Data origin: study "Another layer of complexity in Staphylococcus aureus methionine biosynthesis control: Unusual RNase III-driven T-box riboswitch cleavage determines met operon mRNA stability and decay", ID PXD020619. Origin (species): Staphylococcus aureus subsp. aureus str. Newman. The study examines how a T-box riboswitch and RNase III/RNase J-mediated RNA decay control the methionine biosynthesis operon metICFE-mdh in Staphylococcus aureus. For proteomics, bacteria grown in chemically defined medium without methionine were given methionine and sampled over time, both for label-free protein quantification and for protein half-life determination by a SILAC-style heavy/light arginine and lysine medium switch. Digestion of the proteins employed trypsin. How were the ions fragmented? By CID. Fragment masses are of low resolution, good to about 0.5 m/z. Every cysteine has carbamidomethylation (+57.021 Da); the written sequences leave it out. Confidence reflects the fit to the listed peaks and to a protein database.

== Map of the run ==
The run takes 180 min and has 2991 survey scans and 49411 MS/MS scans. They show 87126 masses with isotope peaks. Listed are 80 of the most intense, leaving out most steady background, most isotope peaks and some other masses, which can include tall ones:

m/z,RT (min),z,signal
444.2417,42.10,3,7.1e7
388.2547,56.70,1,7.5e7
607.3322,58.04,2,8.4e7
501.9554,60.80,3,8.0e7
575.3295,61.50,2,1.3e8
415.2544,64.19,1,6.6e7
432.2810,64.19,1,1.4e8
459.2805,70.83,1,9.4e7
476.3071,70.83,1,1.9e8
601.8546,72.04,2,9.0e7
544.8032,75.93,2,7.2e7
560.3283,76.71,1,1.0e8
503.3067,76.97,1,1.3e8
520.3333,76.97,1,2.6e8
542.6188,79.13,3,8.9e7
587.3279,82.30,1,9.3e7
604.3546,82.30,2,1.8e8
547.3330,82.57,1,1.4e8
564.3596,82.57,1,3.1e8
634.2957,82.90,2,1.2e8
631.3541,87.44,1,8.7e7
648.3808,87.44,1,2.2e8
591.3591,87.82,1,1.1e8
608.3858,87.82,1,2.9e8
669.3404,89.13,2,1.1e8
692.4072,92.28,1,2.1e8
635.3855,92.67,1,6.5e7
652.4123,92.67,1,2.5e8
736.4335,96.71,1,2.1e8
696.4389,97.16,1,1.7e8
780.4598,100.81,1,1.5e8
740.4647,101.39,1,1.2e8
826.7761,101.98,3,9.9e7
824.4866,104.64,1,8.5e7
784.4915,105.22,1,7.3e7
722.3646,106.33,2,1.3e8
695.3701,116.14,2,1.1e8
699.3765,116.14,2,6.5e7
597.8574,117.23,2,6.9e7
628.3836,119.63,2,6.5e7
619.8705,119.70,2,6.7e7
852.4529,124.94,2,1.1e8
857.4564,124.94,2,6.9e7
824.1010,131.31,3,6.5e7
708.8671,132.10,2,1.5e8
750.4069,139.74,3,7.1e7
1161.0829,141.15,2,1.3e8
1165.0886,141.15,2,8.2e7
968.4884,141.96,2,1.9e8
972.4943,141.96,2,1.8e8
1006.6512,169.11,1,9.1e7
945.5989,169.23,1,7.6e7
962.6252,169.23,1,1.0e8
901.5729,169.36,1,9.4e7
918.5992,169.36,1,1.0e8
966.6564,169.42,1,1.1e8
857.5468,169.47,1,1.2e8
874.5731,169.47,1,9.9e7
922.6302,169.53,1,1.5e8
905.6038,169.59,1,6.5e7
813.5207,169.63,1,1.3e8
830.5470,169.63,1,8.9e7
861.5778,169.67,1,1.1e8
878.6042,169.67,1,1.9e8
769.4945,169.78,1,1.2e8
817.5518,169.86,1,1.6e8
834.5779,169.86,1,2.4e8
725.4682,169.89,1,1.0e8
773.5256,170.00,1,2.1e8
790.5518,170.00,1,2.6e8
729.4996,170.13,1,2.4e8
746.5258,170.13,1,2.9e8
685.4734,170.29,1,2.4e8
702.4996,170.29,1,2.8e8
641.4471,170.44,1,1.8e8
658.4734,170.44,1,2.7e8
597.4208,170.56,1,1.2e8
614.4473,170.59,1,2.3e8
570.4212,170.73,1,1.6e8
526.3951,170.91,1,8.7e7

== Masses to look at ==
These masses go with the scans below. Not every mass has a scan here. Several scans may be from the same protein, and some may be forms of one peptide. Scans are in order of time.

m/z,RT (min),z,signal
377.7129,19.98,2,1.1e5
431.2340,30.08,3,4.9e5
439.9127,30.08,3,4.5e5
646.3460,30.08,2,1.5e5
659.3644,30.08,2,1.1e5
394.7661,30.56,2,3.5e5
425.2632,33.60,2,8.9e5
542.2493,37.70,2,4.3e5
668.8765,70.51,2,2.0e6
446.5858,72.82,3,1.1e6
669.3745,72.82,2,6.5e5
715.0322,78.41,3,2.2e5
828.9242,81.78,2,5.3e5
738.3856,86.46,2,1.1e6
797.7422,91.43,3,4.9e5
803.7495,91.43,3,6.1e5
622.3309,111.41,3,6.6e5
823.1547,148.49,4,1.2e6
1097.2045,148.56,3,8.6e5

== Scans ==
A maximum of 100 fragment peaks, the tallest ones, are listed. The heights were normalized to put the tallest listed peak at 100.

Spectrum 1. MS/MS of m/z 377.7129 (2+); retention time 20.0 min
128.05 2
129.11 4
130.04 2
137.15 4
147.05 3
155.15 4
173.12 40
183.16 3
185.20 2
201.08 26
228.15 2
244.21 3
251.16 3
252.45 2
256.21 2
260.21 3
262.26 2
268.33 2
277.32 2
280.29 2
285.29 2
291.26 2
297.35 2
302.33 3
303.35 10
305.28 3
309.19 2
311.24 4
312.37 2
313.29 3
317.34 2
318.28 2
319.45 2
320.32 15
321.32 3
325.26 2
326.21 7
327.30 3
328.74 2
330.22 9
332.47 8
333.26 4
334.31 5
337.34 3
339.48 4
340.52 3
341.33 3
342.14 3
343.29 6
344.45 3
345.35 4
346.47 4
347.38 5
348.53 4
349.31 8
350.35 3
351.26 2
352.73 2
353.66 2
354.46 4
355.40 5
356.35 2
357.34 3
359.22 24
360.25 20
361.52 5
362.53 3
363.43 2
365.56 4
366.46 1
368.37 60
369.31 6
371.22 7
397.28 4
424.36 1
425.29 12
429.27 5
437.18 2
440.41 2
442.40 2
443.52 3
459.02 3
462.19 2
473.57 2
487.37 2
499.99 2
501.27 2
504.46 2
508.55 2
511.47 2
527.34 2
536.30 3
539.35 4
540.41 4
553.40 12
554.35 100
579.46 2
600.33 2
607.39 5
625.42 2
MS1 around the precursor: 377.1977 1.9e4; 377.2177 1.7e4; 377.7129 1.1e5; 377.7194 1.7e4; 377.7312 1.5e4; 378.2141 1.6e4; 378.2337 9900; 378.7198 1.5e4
Marked peaks:
155.15: y1
326.21: y3
425.29: y4
554.35: y5
201.08: b2
330.22: b3
429.27: b4
600.33: b6
137.15: y1-H2O
536.30: y5-H2O
183.16: b2-H2O
173.12: a2
368.37: p-H2O++
Interpretation: SIEVGNK(+8.01), probability 0.98

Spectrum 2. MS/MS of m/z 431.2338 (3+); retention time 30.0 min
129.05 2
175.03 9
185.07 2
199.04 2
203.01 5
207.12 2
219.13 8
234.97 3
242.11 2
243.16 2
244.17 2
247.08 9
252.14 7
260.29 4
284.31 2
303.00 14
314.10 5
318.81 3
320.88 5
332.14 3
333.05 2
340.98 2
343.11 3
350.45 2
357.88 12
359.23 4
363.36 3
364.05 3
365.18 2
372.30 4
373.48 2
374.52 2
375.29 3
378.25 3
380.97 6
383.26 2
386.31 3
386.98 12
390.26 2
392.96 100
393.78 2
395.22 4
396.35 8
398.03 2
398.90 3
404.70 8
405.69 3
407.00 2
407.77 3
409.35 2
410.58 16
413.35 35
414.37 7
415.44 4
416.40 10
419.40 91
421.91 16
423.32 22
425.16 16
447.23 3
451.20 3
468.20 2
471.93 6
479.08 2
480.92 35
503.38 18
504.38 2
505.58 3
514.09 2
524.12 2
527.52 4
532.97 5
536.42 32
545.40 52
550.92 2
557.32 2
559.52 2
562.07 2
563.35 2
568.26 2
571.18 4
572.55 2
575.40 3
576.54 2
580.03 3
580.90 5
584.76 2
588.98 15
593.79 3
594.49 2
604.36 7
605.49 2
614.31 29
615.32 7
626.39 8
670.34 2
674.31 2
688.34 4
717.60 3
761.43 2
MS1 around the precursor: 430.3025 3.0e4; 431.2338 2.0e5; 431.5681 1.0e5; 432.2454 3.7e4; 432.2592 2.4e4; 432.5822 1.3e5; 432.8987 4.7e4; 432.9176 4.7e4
Marked peaks:
416.40: y3
503.38: y4
604.36: y5
423.32: y7++
480.92: y8++
545.40: y9++
588.98: y10++
392.96: y10+++
203.01: b2
332.14: b3
447.23: b4
688.34: b6
536.42: y9-H2O++
175.03: y1 or a2
303.00: y5++ or y2
386.98: y10-H2O+++ or b7-NH3++
504.38: y4 13C
605.49: y5 13C
Interpretation: DSEDKLTSIKR, probability 0.99

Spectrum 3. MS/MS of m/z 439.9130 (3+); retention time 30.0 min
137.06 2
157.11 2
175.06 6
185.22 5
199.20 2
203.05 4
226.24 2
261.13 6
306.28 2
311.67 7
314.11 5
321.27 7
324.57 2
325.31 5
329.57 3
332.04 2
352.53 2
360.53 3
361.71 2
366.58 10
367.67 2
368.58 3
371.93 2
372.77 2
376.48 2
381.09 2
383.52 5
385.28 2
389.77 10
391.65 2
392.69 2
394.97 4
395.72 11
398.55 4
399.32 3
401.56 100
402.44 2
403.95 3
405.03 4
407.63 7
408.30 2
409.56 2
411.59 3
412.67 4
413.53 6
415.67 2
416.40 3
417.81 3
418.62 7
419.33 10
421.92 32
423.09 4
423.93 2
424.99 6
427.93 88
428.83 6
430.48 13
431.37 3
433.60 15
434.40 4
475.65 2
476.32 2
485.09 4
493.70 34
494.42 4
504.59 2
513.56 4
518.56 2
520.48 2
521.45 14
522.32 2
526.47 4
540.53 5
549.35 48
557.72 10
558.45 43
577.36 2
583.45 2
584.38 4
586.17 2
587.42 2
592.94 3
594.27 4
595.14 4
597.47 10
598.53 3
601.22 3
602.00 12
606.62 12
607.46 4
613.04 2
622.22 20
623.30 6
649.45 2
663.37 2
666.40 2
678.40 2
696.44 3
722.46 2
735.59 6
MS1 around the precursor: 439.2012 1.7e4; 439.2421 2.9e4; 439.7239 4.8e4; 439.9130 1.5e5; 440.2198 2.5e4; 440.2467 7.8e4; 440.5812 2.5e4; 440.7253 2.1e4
Against scan 2, this peptide measures about 26.04 Da heavier. Recurring here: that scan's b2 and b3. Moved by the same mass, divided by the ion's charge: scan 2's y8++ to 493.70, y9++ to 558.45, y10++ to 602.00, y10+++ to 401.56.
Marked peaks:
321.27: y2
521.45: y4
622.22: y5
735.59: y6
493.70: y8++
558.45: y9++
602.00: y10++
401.56: y10+++
203.05: b2
332.04: b3
696.44: b6
549.35: y9-H2O++
522.32: y4 13C
623.30: y5 13C
Interpretation: DSEDK(+8.01)LTSIK(+8.01)R(+10.01), probability 0.99

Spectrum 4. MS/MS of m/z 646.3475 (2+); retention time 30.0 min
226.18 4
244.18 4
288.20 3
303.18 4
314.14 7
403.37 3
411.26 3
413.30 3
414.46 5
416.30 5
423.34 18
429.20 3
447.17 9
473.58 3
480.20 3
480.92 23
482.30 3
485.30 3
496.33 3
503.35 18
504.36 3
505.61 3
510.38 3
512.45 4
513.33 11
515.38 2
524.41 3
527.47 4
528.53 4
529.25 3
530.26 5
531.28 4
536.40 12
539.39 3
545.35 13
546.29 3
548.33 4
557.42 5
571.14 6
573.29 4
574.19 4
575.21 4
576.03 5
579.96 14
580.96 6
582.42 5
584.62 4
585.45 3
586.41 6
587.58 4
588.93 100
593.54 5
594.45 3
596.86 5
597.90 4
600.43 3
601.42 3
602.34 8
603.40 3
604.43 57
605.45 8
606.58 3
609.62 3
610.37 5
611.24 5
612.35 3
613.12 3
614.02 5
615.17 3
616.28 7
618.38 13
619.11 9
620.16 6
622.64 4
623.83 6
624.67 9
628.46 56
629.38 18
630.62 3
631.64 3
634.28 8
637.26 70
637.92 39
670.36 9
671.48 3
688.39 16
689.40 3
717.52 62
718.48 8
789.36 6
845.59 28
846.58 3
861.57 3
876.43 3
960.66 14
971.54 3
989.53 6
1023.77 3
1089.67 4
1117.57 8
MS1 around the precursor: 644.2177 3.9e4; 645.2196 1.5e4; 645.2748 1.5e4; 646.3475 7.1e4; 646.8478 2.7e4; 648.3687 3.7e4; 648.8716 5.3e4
The same neutral mass as scan 2, at another charge and at about the same time. Recurring here: that scan's b6, y3, y4, y5, y7++, y8++, y9++ and y10++.
Marked peaks:
303.18: y2
416.30: y3
503.35: y4
604.43: y5
717.52: y6
845.59: y7
423.34: y7++
960.66: y8
480.92: y8++
545.35: y9++
588.93: y10++
447.17: b4
688.39: b6
789.36: b7
876.43: b8
989.53: b9
1117.57: b10
586.41: y5-H2O
536.40: y9-H2O++
579.96: y10-H2O++
314.14: b3-H2O
429.20: b4-H2O
670.36: b6-H2O
971.54: b9-H2O
637.26: p-H2O++
504.36: y4 13C
605.45: y5 13C
671.48: b6-H2O 13C
689.40: b6 13C
718.48: y6 13C
846.58: y7 13C
Interpretation: DSEDKLTSIKR, probability 0.99

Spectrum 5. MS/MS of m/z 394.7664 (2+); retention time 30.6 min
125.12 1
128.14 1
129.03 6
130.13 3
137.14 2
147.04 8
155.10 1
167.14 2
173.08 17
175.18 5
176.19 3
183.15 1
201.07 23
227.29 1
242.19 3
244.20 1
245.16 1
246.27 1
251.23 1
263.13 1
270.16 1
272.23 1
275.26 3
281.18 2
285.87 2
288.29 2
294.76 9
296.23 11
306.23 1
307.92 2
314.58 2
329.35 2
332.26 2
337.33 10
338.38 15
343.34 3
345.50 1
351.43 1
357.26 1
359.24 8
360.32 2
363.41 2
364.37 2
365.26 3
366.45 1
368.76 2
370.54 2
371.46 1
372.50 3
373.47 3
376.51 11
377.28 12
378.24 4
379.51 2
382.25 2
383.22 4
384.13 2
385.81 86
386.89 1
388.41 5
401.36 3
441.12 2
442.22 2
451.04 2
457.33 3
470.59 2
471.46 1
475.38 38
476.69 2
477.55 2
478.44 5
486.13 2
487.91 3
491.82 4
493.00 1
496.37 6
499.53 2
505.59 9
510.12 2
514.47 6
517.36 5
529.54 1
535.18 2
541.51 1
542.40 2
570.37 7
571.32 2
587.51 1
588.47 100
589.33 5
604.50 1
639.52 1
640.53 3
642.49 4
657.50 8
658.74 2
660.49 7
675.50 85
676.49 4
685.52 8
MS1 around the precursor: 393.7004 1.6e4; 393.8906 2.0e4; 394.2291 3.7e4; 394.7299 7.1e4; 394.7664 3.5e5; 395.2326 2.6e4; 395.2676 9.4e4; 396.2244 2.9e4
Marked peaks:
147.04: y1
275.26: y2
388.41: y3
475.38: y4
588.47: y5
294.76: y5++
675.50: y6
338.38: y6++
201.07: b2
401.36: b4
514.47: b5
642.49: b6
457.33: y4-H2O
570.37: y5-H2O
657.50: y6-H2O
296.23: b3-H2O
383.22: b4-H2O
496.37: b5-H2O
173.08: a2
385.81: p-H2O++
571.32: y5-H2O 13C
589.33: y5 13C
676.49: y6 13C
Interpretation: ISLSIKK, probability 0.99

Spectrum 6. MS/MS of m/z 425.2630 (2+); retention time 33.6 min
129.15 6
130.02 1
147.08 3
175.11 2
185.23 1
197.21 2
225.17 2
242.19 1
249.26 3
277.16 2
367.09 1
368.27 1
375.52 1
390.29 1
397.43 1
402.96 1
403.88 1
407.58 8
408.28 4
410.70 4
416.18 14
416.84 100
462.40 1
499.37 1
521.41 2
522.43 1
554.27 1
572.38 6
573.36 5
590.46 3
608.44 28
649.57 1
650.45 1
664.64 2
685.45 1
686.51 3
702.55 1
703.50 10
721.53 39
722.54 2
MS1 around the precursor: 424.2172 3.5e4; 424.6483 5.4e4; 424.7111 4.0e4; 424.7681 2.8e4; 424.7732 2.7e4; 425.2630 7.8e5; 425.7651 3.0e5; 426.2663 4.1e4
Marked peaks:
147.08: y1
407.58: y3
608.44: y5
721.53: y6
703.50: b6
129.15: y1-H2O
572.38: b5-H2O
686.51: b6-NH3
416.18: p-H2O++
722.54: y6 13C
Interpretation: KLSNFLK, probability 0.99

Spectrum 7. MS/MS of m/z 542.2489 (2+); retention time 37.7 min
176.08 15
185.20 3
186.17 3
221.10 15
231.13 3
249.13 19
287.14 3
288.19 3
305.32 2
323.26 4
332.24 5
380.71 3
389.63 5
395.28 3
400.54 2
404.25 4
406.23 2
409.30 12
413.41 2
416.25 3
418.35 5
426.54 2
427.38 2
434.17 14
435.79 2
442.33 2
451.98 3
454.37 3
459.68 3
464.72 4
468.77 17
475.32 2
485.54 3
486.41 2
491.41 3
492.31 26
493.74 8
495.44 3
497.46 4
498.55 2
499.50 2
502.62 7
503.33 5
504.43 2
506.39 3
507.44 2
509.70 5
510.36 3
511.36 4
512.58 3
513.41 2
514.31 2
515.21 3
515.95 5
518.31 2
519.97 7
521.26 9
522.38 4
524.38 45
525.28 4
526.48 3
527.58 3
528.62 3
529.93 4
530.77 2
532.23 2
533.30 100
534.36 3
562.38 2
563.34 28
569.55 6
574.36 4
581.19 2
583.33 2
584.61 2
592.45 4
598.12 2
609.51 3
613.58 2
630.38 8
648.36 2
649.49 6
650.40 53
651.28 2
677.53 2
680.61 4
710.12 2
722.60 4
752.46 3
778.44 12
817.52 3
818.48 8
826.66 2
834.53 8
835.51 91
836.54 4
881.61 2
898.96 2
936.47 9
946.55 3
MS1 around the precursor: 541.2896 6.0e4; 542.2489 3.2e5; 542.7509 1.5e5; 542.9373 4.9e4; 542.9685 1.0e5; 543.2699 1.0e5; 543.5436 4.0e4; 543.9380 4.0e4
Marked peaks:
185.20: y1
332.24: y2
492.31: y3
563.34: y4
650.40: y5
778.44: y6
835.51: y7
936.47: y8
468.77: y8++
249.13: b2
434.17: b4
521.26: b5
752.46: b7
817.52: y7-H2O
409.30: y7-H2O++
231.13: b2-H2O
288.19: b3-H2O
416.25: b4-H2O
503.33: b5-H2O
574.36: b6-H2O
221.10: a2
533.30: p-H2O++
504.43: b5-H2O 13C
522.38: b5 13C
651.28: y5 13C
836.54: y7 13C
Interpretation: FTGQSACFR(+10.01), probability 0.99

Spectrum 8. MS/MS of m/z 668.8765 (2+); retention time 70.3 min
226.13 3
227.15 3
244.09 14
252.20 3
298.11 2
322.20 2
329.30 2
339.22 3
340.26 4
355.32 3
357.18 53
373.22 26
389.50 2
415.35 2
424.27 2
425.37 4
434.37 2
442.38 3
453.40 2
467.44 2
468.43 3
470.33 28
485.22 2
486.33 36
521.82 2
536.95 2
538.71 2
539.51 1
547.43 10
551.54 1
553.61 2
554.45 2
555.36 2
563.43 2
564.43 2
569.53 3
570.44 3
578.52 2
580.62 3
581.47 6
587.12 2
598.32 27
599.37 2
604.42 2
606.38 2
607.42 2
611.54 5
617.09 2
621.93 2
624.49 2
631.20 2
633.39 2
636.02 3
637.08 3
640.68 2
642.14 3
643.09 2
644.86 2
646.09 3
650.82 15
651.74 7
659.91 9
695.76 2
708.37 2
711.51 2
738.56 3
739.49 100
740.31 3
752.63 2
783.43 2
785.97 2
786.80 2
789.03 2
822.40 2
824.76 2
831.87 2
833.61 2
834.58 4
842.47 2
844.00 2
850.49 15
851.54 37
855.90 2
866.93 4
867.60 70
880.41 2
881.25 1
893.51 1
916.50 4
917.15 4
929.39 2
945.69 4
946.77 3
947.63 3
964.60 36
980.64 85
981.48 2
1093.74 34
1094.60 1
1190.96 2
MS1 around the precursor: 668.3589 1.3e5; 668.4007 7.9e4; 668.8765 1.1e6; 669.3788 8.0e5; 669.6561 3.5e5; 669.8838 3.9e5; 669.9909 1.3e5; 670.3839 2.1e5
Marked peaks:
373.22: y3
486.33: y4
739.49: y7
867.60: y8
980.64: y9
1093.74: y10
547.43: y10++
244.09: b2
357.18: b3
470.33: b4
598.32: b5
851.54: b8
964.60: b9
355.32: y3-H2O
468.43: y4-H2O
624.49: y6-H2O
850.49: y8-NH3
226.13: b2-H2O
339.22: b3-H2O
340.26: b3-NH3
453.40: b4-NH3
581.47: b5-NH3
834.58: b8-NH3
442.38: a4
659.91: p-H2O++
599.37: b5 13C
740.31: y7 13C
981.48: y9 13C
1094.60: y10 13C
Interpretation: NEIIQPGVLPEK, probability 0.99

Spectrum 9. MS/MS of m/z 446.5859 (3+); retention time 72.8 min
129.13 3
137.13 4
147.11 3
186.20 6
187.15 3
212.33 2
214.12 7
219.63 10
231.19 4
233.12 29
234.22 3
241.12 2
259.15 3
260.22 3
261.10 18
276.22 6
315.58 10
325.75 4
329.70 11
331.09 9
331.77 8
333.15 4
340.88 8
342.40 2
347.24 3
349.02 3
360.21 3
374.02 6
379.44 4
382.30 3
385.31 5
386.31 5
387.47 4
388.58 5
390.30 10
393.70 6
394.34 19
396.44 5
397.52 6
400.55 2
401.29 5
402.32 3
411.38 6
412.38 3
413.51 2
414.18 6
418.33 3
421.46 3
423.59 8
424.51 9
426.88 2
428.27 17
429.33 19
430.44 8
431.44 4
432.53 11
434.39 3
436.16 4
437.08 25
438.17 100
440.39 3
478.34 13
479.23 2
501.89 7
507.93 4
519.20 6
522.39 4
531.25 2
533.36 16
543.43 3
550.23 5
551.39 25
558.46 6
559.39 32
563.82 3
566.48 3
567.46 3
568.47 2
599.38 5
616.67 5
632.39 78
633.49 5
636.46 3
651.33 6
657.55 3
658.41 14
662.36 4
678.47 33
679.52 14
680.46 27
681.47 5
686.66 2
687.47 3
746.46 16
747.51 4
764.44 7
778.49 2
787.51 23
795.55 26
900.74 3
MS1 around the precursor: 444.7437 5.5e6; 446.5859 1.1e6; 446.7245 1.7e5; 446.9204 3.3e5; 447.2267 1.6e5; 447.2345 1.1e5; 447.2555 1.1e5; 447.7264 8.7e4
Marked peaks:
438.17: y4
219.63: y4++
551.39: y5
680.46: y6
390.30: y7++
559.39: b5
658.41: b6
329.70: b6++
787.51: b7
533.36: y5-H2O
331.77: y6-H2O++
394.34: b4-H2O or b7++
681.47: y6 13C
Interpretation: K(+8.01)FGAFVELPEGK(+8.01), probability 0.99

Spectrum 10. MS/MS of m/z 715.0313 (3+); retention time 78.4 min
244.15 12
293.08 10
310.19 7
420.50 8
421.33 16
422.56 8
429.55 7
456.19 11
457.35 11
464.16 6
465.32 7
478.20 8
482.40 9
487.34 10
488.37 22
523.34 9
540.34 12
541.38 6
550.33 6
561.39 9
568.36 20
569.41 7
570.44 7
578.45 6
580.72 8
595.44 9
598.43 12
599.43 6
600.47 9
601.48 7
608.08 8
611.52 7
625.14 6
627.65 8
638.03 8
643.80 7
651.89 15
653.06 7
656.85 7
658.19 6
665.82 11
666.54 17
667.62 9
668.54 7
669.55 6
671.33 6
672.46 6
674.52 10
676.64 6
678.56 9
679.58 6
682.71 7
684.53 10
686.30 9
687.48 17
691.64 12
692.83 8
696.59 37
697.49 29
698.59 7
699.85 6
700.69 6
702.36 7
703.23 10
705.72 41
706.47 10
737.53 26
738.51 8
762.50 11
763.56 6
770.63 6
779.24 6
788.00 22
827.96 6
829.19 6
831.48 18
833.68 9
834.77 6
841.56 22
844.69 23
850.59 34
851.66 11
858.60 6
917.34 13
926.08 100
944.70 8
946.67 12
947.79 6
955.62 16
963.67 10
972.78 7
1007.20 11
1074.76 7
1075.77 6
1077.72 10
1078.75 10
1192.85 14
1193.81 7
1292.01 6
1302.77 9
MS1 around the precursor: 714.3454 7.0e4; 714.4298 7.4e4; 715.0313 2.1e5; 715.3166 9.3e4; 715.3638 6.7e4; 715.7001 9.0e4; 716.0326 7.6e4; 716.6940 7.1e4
Marked peaks:
487.34: y4
600.47: y5
687.48: y6
841.56: y8
421.33: y8++
955.62: y9
478.20: y9++
788.00: y15++
844.69: y16++
926.08: y17++
293.08: b2
456.19: b3
1302.77: b11
651.89: b11++
691.64: b12-H2O++
Interpretation: YEYINGVHVINPGSISQSR(+10.01), probability 0.99

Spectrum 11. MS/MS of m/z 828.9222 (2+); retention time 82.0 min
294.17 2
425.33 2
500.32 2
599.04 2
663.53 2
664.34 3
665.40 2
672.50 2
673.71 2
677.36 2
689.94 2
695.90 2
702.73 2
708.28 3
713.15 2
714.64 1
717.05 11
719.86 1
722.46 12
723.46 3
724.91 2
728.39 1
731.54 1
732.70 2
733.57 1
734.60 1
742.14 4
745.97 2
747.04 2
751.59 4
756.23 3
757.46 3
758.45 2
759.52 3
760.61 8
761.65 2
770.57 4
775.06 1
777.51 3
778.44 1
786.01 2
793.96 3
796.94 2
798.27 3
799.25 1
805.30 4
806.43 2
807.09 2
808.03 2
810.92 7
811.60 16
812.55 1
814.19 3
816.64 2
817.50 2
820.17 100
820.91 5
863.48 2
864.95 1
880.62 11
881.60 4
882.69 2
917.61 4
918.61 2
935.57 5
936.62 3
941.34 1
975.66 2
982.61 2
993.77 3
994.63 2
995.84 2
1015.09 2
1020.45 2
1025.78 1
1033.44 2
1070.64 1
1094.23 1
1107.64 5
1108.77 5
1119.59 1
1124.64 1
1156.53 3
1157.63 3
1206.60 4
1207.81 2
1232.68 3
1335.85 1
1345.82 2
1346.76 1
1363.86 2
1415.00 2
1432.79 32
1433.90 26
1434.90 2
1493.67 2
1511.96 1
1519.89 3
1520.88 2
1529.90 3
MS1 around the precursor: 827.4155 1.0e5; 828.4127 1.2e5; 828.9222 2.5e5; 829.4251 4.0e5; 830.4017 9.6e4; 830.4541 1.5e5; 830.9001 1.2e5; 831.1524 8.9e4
Marked peaks:
722.46: y6
880.62: y8
993.77: y9
1107.64: y10
1432.79: y13
717.05: y13++
1519.89: y14
664.34: b6
777.51: b7
935.57: b9
1232.68: b12
759.52: b7-H2O
917.61: b9-H2O
820.17: p-H2O++
723.46: y6 13C
778.44: b7 13C
881.60: y8 13C
936.62: b9 13C
994.63: y9 13C
1433.90: y13 13C
1520.88: y14 13C
Interpretation: HSPEVNLGTPSLMFK, probability 0.99

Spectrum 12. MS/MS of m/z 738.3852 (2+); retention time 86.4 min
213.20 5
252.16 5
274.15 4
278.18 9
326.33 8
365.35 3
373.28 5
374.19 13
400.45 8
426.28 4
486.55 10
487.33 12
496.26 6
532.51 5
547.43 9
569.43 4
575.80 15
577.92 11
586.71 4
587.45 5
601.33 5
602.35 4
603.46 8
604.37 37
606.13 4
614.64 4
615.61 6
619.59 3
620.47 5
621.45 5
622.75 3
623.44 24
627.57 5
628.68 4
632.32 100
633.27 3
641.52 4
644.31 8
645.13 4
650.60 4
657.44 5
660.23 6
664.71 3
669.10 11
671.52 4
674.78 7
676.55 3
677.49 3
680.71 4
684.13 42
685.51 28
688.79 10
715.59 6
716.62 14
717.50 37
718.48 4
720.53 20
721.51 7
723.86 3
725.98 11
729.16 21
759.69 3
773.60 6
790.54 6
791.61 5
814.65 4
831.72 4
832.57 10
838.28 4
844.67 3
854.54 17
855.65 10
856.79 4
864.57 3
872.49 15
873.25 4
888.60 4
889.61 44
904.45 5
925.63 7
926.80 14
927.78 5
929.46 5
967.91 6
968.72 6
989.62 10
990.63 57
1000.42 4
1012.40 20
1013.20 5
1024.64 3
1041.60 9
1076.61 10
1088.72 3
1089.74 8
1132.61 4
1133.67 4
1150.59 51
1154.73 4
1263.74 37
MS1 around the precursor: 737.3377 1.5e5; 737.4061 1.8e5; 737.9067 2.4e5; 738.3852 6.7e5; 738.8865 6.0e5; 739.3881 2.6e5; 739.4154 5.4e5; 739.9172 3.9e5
Marked peaks:
400.45: y4
547.43: y5
604.37: y6
717.50: y7
832.57: y8
889.61: y9
990.63: y10
1150.59: y11
575.80: y11++
1263.74: y12
632.32: y12++
213.20: b2
326.33: b3
1076.61: b10
1132.61: y11-H2O
1133.67: y11-NH3
623.44: y12-H2O++
569.43: b5-H2O
854.54: b8-H2O
872.49: b8 or y9-NH3
718.48: y7 13C
855.65: b8-H2O 13C
Interpretation: VILCTGDIGFSASK(+8.01), probability 0.99

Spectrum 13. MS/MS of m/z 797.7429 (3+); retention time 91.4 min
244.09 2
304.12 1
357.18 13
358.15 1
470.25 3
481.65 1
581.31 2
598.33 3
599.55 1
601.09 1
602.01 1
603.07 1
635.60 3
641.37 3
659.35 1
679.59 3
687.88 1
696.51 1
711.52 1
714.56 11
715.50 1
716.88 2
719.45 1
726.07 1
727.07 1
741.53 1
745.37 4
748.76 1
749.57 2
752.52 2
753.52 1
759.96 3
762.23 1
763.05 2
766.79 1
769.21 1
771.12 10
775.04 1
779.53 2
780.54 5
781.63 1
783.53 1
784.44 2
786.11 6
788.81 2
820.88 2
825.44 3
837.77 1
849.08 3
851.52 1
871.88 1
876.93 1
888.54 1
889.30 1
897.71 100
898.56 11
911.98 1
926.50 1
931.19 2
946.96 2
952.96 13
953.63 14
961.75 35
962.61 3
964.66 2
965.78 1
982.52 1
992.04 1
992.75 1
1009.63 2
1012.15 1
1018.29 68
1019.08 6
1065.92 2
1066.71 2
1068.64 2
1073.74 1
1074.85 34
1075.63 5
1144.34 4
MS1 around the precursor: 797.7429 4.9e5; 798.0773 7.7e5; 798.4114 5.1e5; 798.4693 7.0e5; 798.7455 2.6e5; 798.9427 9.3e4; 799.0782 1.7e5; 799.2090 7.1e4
Against scan 8, this peptide measures about 1054.47 Da heavier. Recurring here: that scan's b2, b3, b4, b5 and b9. Shifted by that mass, divided by the ion's charge: scan 8's y10++ to 1074.85 (y19++ here).
Marked peaks:
825.44: y7
714.56: y12++
771.12: y13++
849.08: y15++
897.71: y16++
961.75: y17++
1018.29: y18++
1074.85: y19++
716.88: y19+++
759.96: y20+++
244.09: b2
357.18: b3
470.25: b4
598.33: b5
964.66: b9
952.96: y17-NH3++ or y17-H2O++
358.15: b3 13C
965.78: b9 13C
Interpretation: NEIIQPGVLPEKFTGQSACFR, probability 0.99

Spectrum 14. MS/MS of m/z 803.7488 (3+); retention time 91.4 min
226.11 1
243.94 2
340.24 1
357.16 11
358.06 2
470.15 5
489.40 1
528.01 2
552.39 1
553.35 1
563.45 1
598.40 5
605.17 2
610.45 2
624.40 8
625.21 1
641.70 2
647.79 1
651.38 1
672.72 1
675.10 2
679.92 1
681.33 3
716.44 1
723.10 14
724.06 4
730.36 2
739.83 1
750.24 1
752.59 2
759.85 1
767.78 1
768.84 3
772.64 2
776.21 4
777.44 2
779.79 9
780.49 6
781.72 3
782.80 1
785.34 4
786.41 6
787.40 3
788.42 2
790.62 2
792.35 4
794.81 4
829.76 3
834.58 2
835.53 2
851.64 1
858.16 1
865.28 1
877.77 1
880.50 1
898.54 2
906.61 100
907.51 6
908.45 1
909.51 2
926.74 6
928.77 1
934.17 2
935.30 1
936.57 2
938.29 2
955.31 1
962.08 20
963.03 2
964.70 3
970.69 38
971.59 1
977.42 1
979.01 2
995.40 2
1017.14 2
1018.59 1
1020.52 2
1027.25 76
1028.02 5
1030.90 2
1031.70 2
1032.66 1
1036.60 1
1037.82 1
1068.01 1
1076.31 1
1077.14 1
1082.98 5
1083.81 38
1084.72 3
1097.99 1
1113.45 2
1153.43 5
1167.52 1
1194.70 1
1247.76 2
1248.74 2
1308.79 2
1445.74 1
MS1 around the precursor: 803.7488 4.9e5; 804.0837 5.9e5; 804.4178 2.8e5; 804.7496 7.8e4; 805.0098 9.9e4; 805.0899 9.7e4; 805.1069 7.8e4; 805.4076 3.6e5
Against scan 13, this peptide measures about 18.02 Da heavier. Recurring here: that scan's b3, b4, b5 and b9. Shifted by that mass, divided by the ion's charge: that scan's y16++ to 906.61, y17++ to 970.69, y18++ to 1027.25, y19++ to 1083.81.
Marked peaks:
829.76: y14++
906.61: y16++
970.69: y17++
1027.25: y18++
1083.81: y19++
357.16: b3
470.15: b4
598.40: b5
964.70: b9
723.10: y19+++ or y12++
779.79: y13++ or b14-NH3++
358.06: b3 13C
Interpretation: NEIIQPGVLPEK(+8.01)FTGQSACFR(+10.01), probability 0.99

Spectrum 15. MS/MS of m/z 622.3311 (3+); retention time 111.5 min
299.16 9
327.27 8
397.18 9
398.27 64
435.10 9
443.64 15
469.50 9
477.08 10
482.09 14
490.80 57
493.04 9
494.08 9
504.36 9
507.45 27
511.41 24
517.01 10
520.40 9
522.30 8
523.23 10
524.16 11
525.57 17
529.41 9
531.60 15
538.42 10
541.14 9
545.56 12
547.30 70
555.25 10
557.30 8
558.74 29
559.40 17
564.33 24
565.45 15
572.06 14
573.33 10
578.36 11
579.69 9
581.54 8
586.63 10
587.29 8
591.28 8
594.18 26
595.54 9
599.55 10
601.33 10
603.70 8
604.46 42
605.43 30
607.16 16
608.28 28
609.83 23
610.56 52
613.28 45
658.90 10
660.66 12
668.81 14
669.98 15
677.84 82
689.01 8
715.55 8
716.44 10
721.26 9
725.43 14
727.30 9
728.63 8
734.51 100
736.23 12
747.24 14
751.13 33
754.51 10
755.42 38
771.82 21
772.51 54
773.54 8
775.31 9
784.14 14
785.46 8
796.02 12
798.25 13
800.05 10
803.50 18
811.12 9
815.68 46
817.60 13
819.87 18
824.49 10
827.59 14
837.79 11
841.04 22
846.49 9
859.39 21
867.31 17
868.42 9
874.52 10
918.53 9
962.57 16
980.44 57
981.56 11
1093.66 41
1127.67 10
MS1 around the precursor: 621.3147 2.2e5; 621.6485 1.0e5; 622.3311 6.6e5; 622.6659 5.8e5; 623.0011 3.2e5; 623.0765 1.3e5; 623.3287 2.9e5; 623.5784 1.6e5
Marked peaks:
299.16: y2
398.27: y3
511.41: y4
772.51: y6
755.42: y13++
564.33: b5
980.44: b9
490.80: b9++
1093.66: b10
677.84: b12++
734.51: b13++
784.14: b14++
841.04: b15++
754.51: y6-H2O
547.30: b10++ or y14+++
773.54: y6 13C
981.56: b9 13C
Interpretation: ILEAHDTEALFNLVNR(+10.01), probability 0.99

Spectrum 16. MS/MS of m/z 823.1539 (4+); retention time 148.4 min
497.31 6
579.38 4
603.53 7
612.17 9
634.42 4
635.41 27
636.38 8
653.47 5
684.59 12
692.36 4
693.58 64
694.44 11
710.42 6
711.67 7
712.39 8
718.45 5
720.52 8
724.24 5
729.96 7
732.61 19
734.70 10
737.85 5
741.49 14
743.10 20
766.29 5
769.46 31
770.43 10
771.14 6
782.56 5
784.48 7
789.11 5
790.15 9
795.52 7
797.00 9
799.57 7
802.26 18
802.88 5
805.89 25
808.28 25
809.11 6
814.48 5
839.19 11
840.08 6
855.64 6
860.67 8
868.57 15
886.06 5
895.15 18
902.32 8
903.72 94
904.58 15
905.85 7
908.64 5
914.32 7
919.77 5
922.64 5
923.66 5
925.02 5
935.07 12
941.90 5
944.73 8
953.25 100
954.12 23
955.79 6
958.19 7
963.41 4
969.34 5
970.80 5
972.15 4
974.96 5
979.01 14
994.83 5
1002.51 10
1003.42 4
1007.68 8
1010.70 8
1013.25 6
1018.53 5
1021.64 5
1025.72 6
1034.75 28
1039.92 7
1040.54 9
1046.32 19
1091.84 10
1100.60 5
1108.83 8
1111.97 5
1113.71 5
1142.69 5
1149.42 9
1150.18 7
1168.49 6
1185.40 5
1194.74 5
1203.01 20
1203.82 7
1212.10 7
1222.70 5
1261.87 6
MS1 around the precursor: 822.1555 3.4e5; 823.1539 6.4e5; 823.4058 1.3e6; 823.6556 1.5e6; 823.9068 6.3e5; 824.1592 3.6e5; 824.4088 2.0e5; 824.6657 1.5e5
Marked peaks:
712.39: y6
769.46: y7
868.57: y8
732.61: y13++
839.19: y15++
903.72: y16++
953.25: y17++
1034.75: y18++
1091.84: y19++
1149.42: y20++
922.64: b9
1222.70: b12
612.17: b12++
693.58: b13++
743.10: b14++
808.28: b22+++
770.43: y7 13C
Interpretation: SGLVHISEVADNYVENVEEHLSVGDEVDVK(+8.01), probability 0.99

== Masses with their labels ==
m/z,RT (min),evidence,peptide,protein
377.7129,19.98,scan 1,SIEVGNK(+8.01),Polyribonucleotide nucleotidyltransferase (A0A0H3K746)
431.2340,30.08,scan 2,DSEDKLTSIKR,Polyribonucleotide nucleotidyltransferase (A0A0H3K746)
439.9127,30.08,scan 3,DSEDK(+8.01)LTSIK(+8.01)R(+10.01),Polyribonucleotide nucleotidyltransferase (A0A0H3K746)
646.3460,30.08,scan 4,DSEDKLTSIKR,Polyribonucleotide nucleotidyltransferase (A0A0H3K746)
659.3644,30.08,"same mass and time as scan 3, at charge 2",DSEDK(+8.01)LTSIK(+8.01)R(+10.01),Polyribonucleotide nucleotidyltransferase (A0A0H3K746)
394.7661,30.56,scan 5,ISLSIKK,Polyribonucleotide nucleotidyltransferase (A0A0H3K746)
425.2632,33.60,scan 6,KLSNFLK,Polyribonucleotide nucleotidyltransferase (A0A0H3K746)
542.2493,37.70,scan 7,FTGQSACFR(+10.01),serS
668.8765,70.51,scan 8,NEIIQPGVLPEK,serS
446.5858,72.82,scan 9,K(+8.01)FGAFVELPEGK(+8.01),Polyribonucleotide nucleotidyltransferase (A0A0H3K746)
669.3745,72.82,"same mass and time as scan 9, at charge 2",K(+8.01)FGAFVELPEGK(+8.01),Polyribonucleotide nucleotidyltransferase (A0A0H3K746)
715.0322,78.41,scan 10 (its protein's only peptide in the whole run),YEYINGVHVINPGSISQSR(+10.01),Phosphoesterase (A0A0H3K885) (rests on one peptide)
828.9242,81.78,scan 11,HSPEVNLGTPSLMFK,Glyoxalase family protein (A0A0H3K8N6)
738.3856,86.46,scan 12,VILCTGDIGFSASK(+8.01),serS
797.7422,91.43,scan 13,NEIIQPGVLPEKFTGQSACFR,serS
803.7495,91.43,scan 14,NEIIQPGVLPEK(+8.01)FTGQSACFR(+10.01),serS
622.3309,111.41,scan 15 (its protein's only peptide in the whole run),ILEAHDTEALFNLVNR(+10.01),Uncharacterized protein (A0A0H3KEA1) (rests on one peptide)
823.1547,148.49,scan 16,SGLVHISEVADNYVENVEEHLSVGDEVDVK(+8.01),Polyribonucleotide nucleotidyltransferase (A0A0H3K746)
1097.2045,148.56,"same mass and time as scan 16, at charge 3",SGLVHISEVADNYVENVEEHLSVGDEVDVK(+8.01),Polyribonucleotide nucleotidyltransferase (A0A0H3K746)

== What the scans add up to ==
- Scans 1, 2, 3, 4, 5, 6, 9 and 16: 6 peptides of Polyribonucleotide nucleotidyltransferase (NWMN_0470, A0A0H3K746). These scans cover residues 2-8, 18-59, 69-75 and 103-120 of its 133 residues.
- Scans 7, 8, 12, 13 and 14: 4 peptides of Serine--tRNA ligase (serS, A6QD48). These scans cover residues 242-262 and 320-333 of its 428 residues.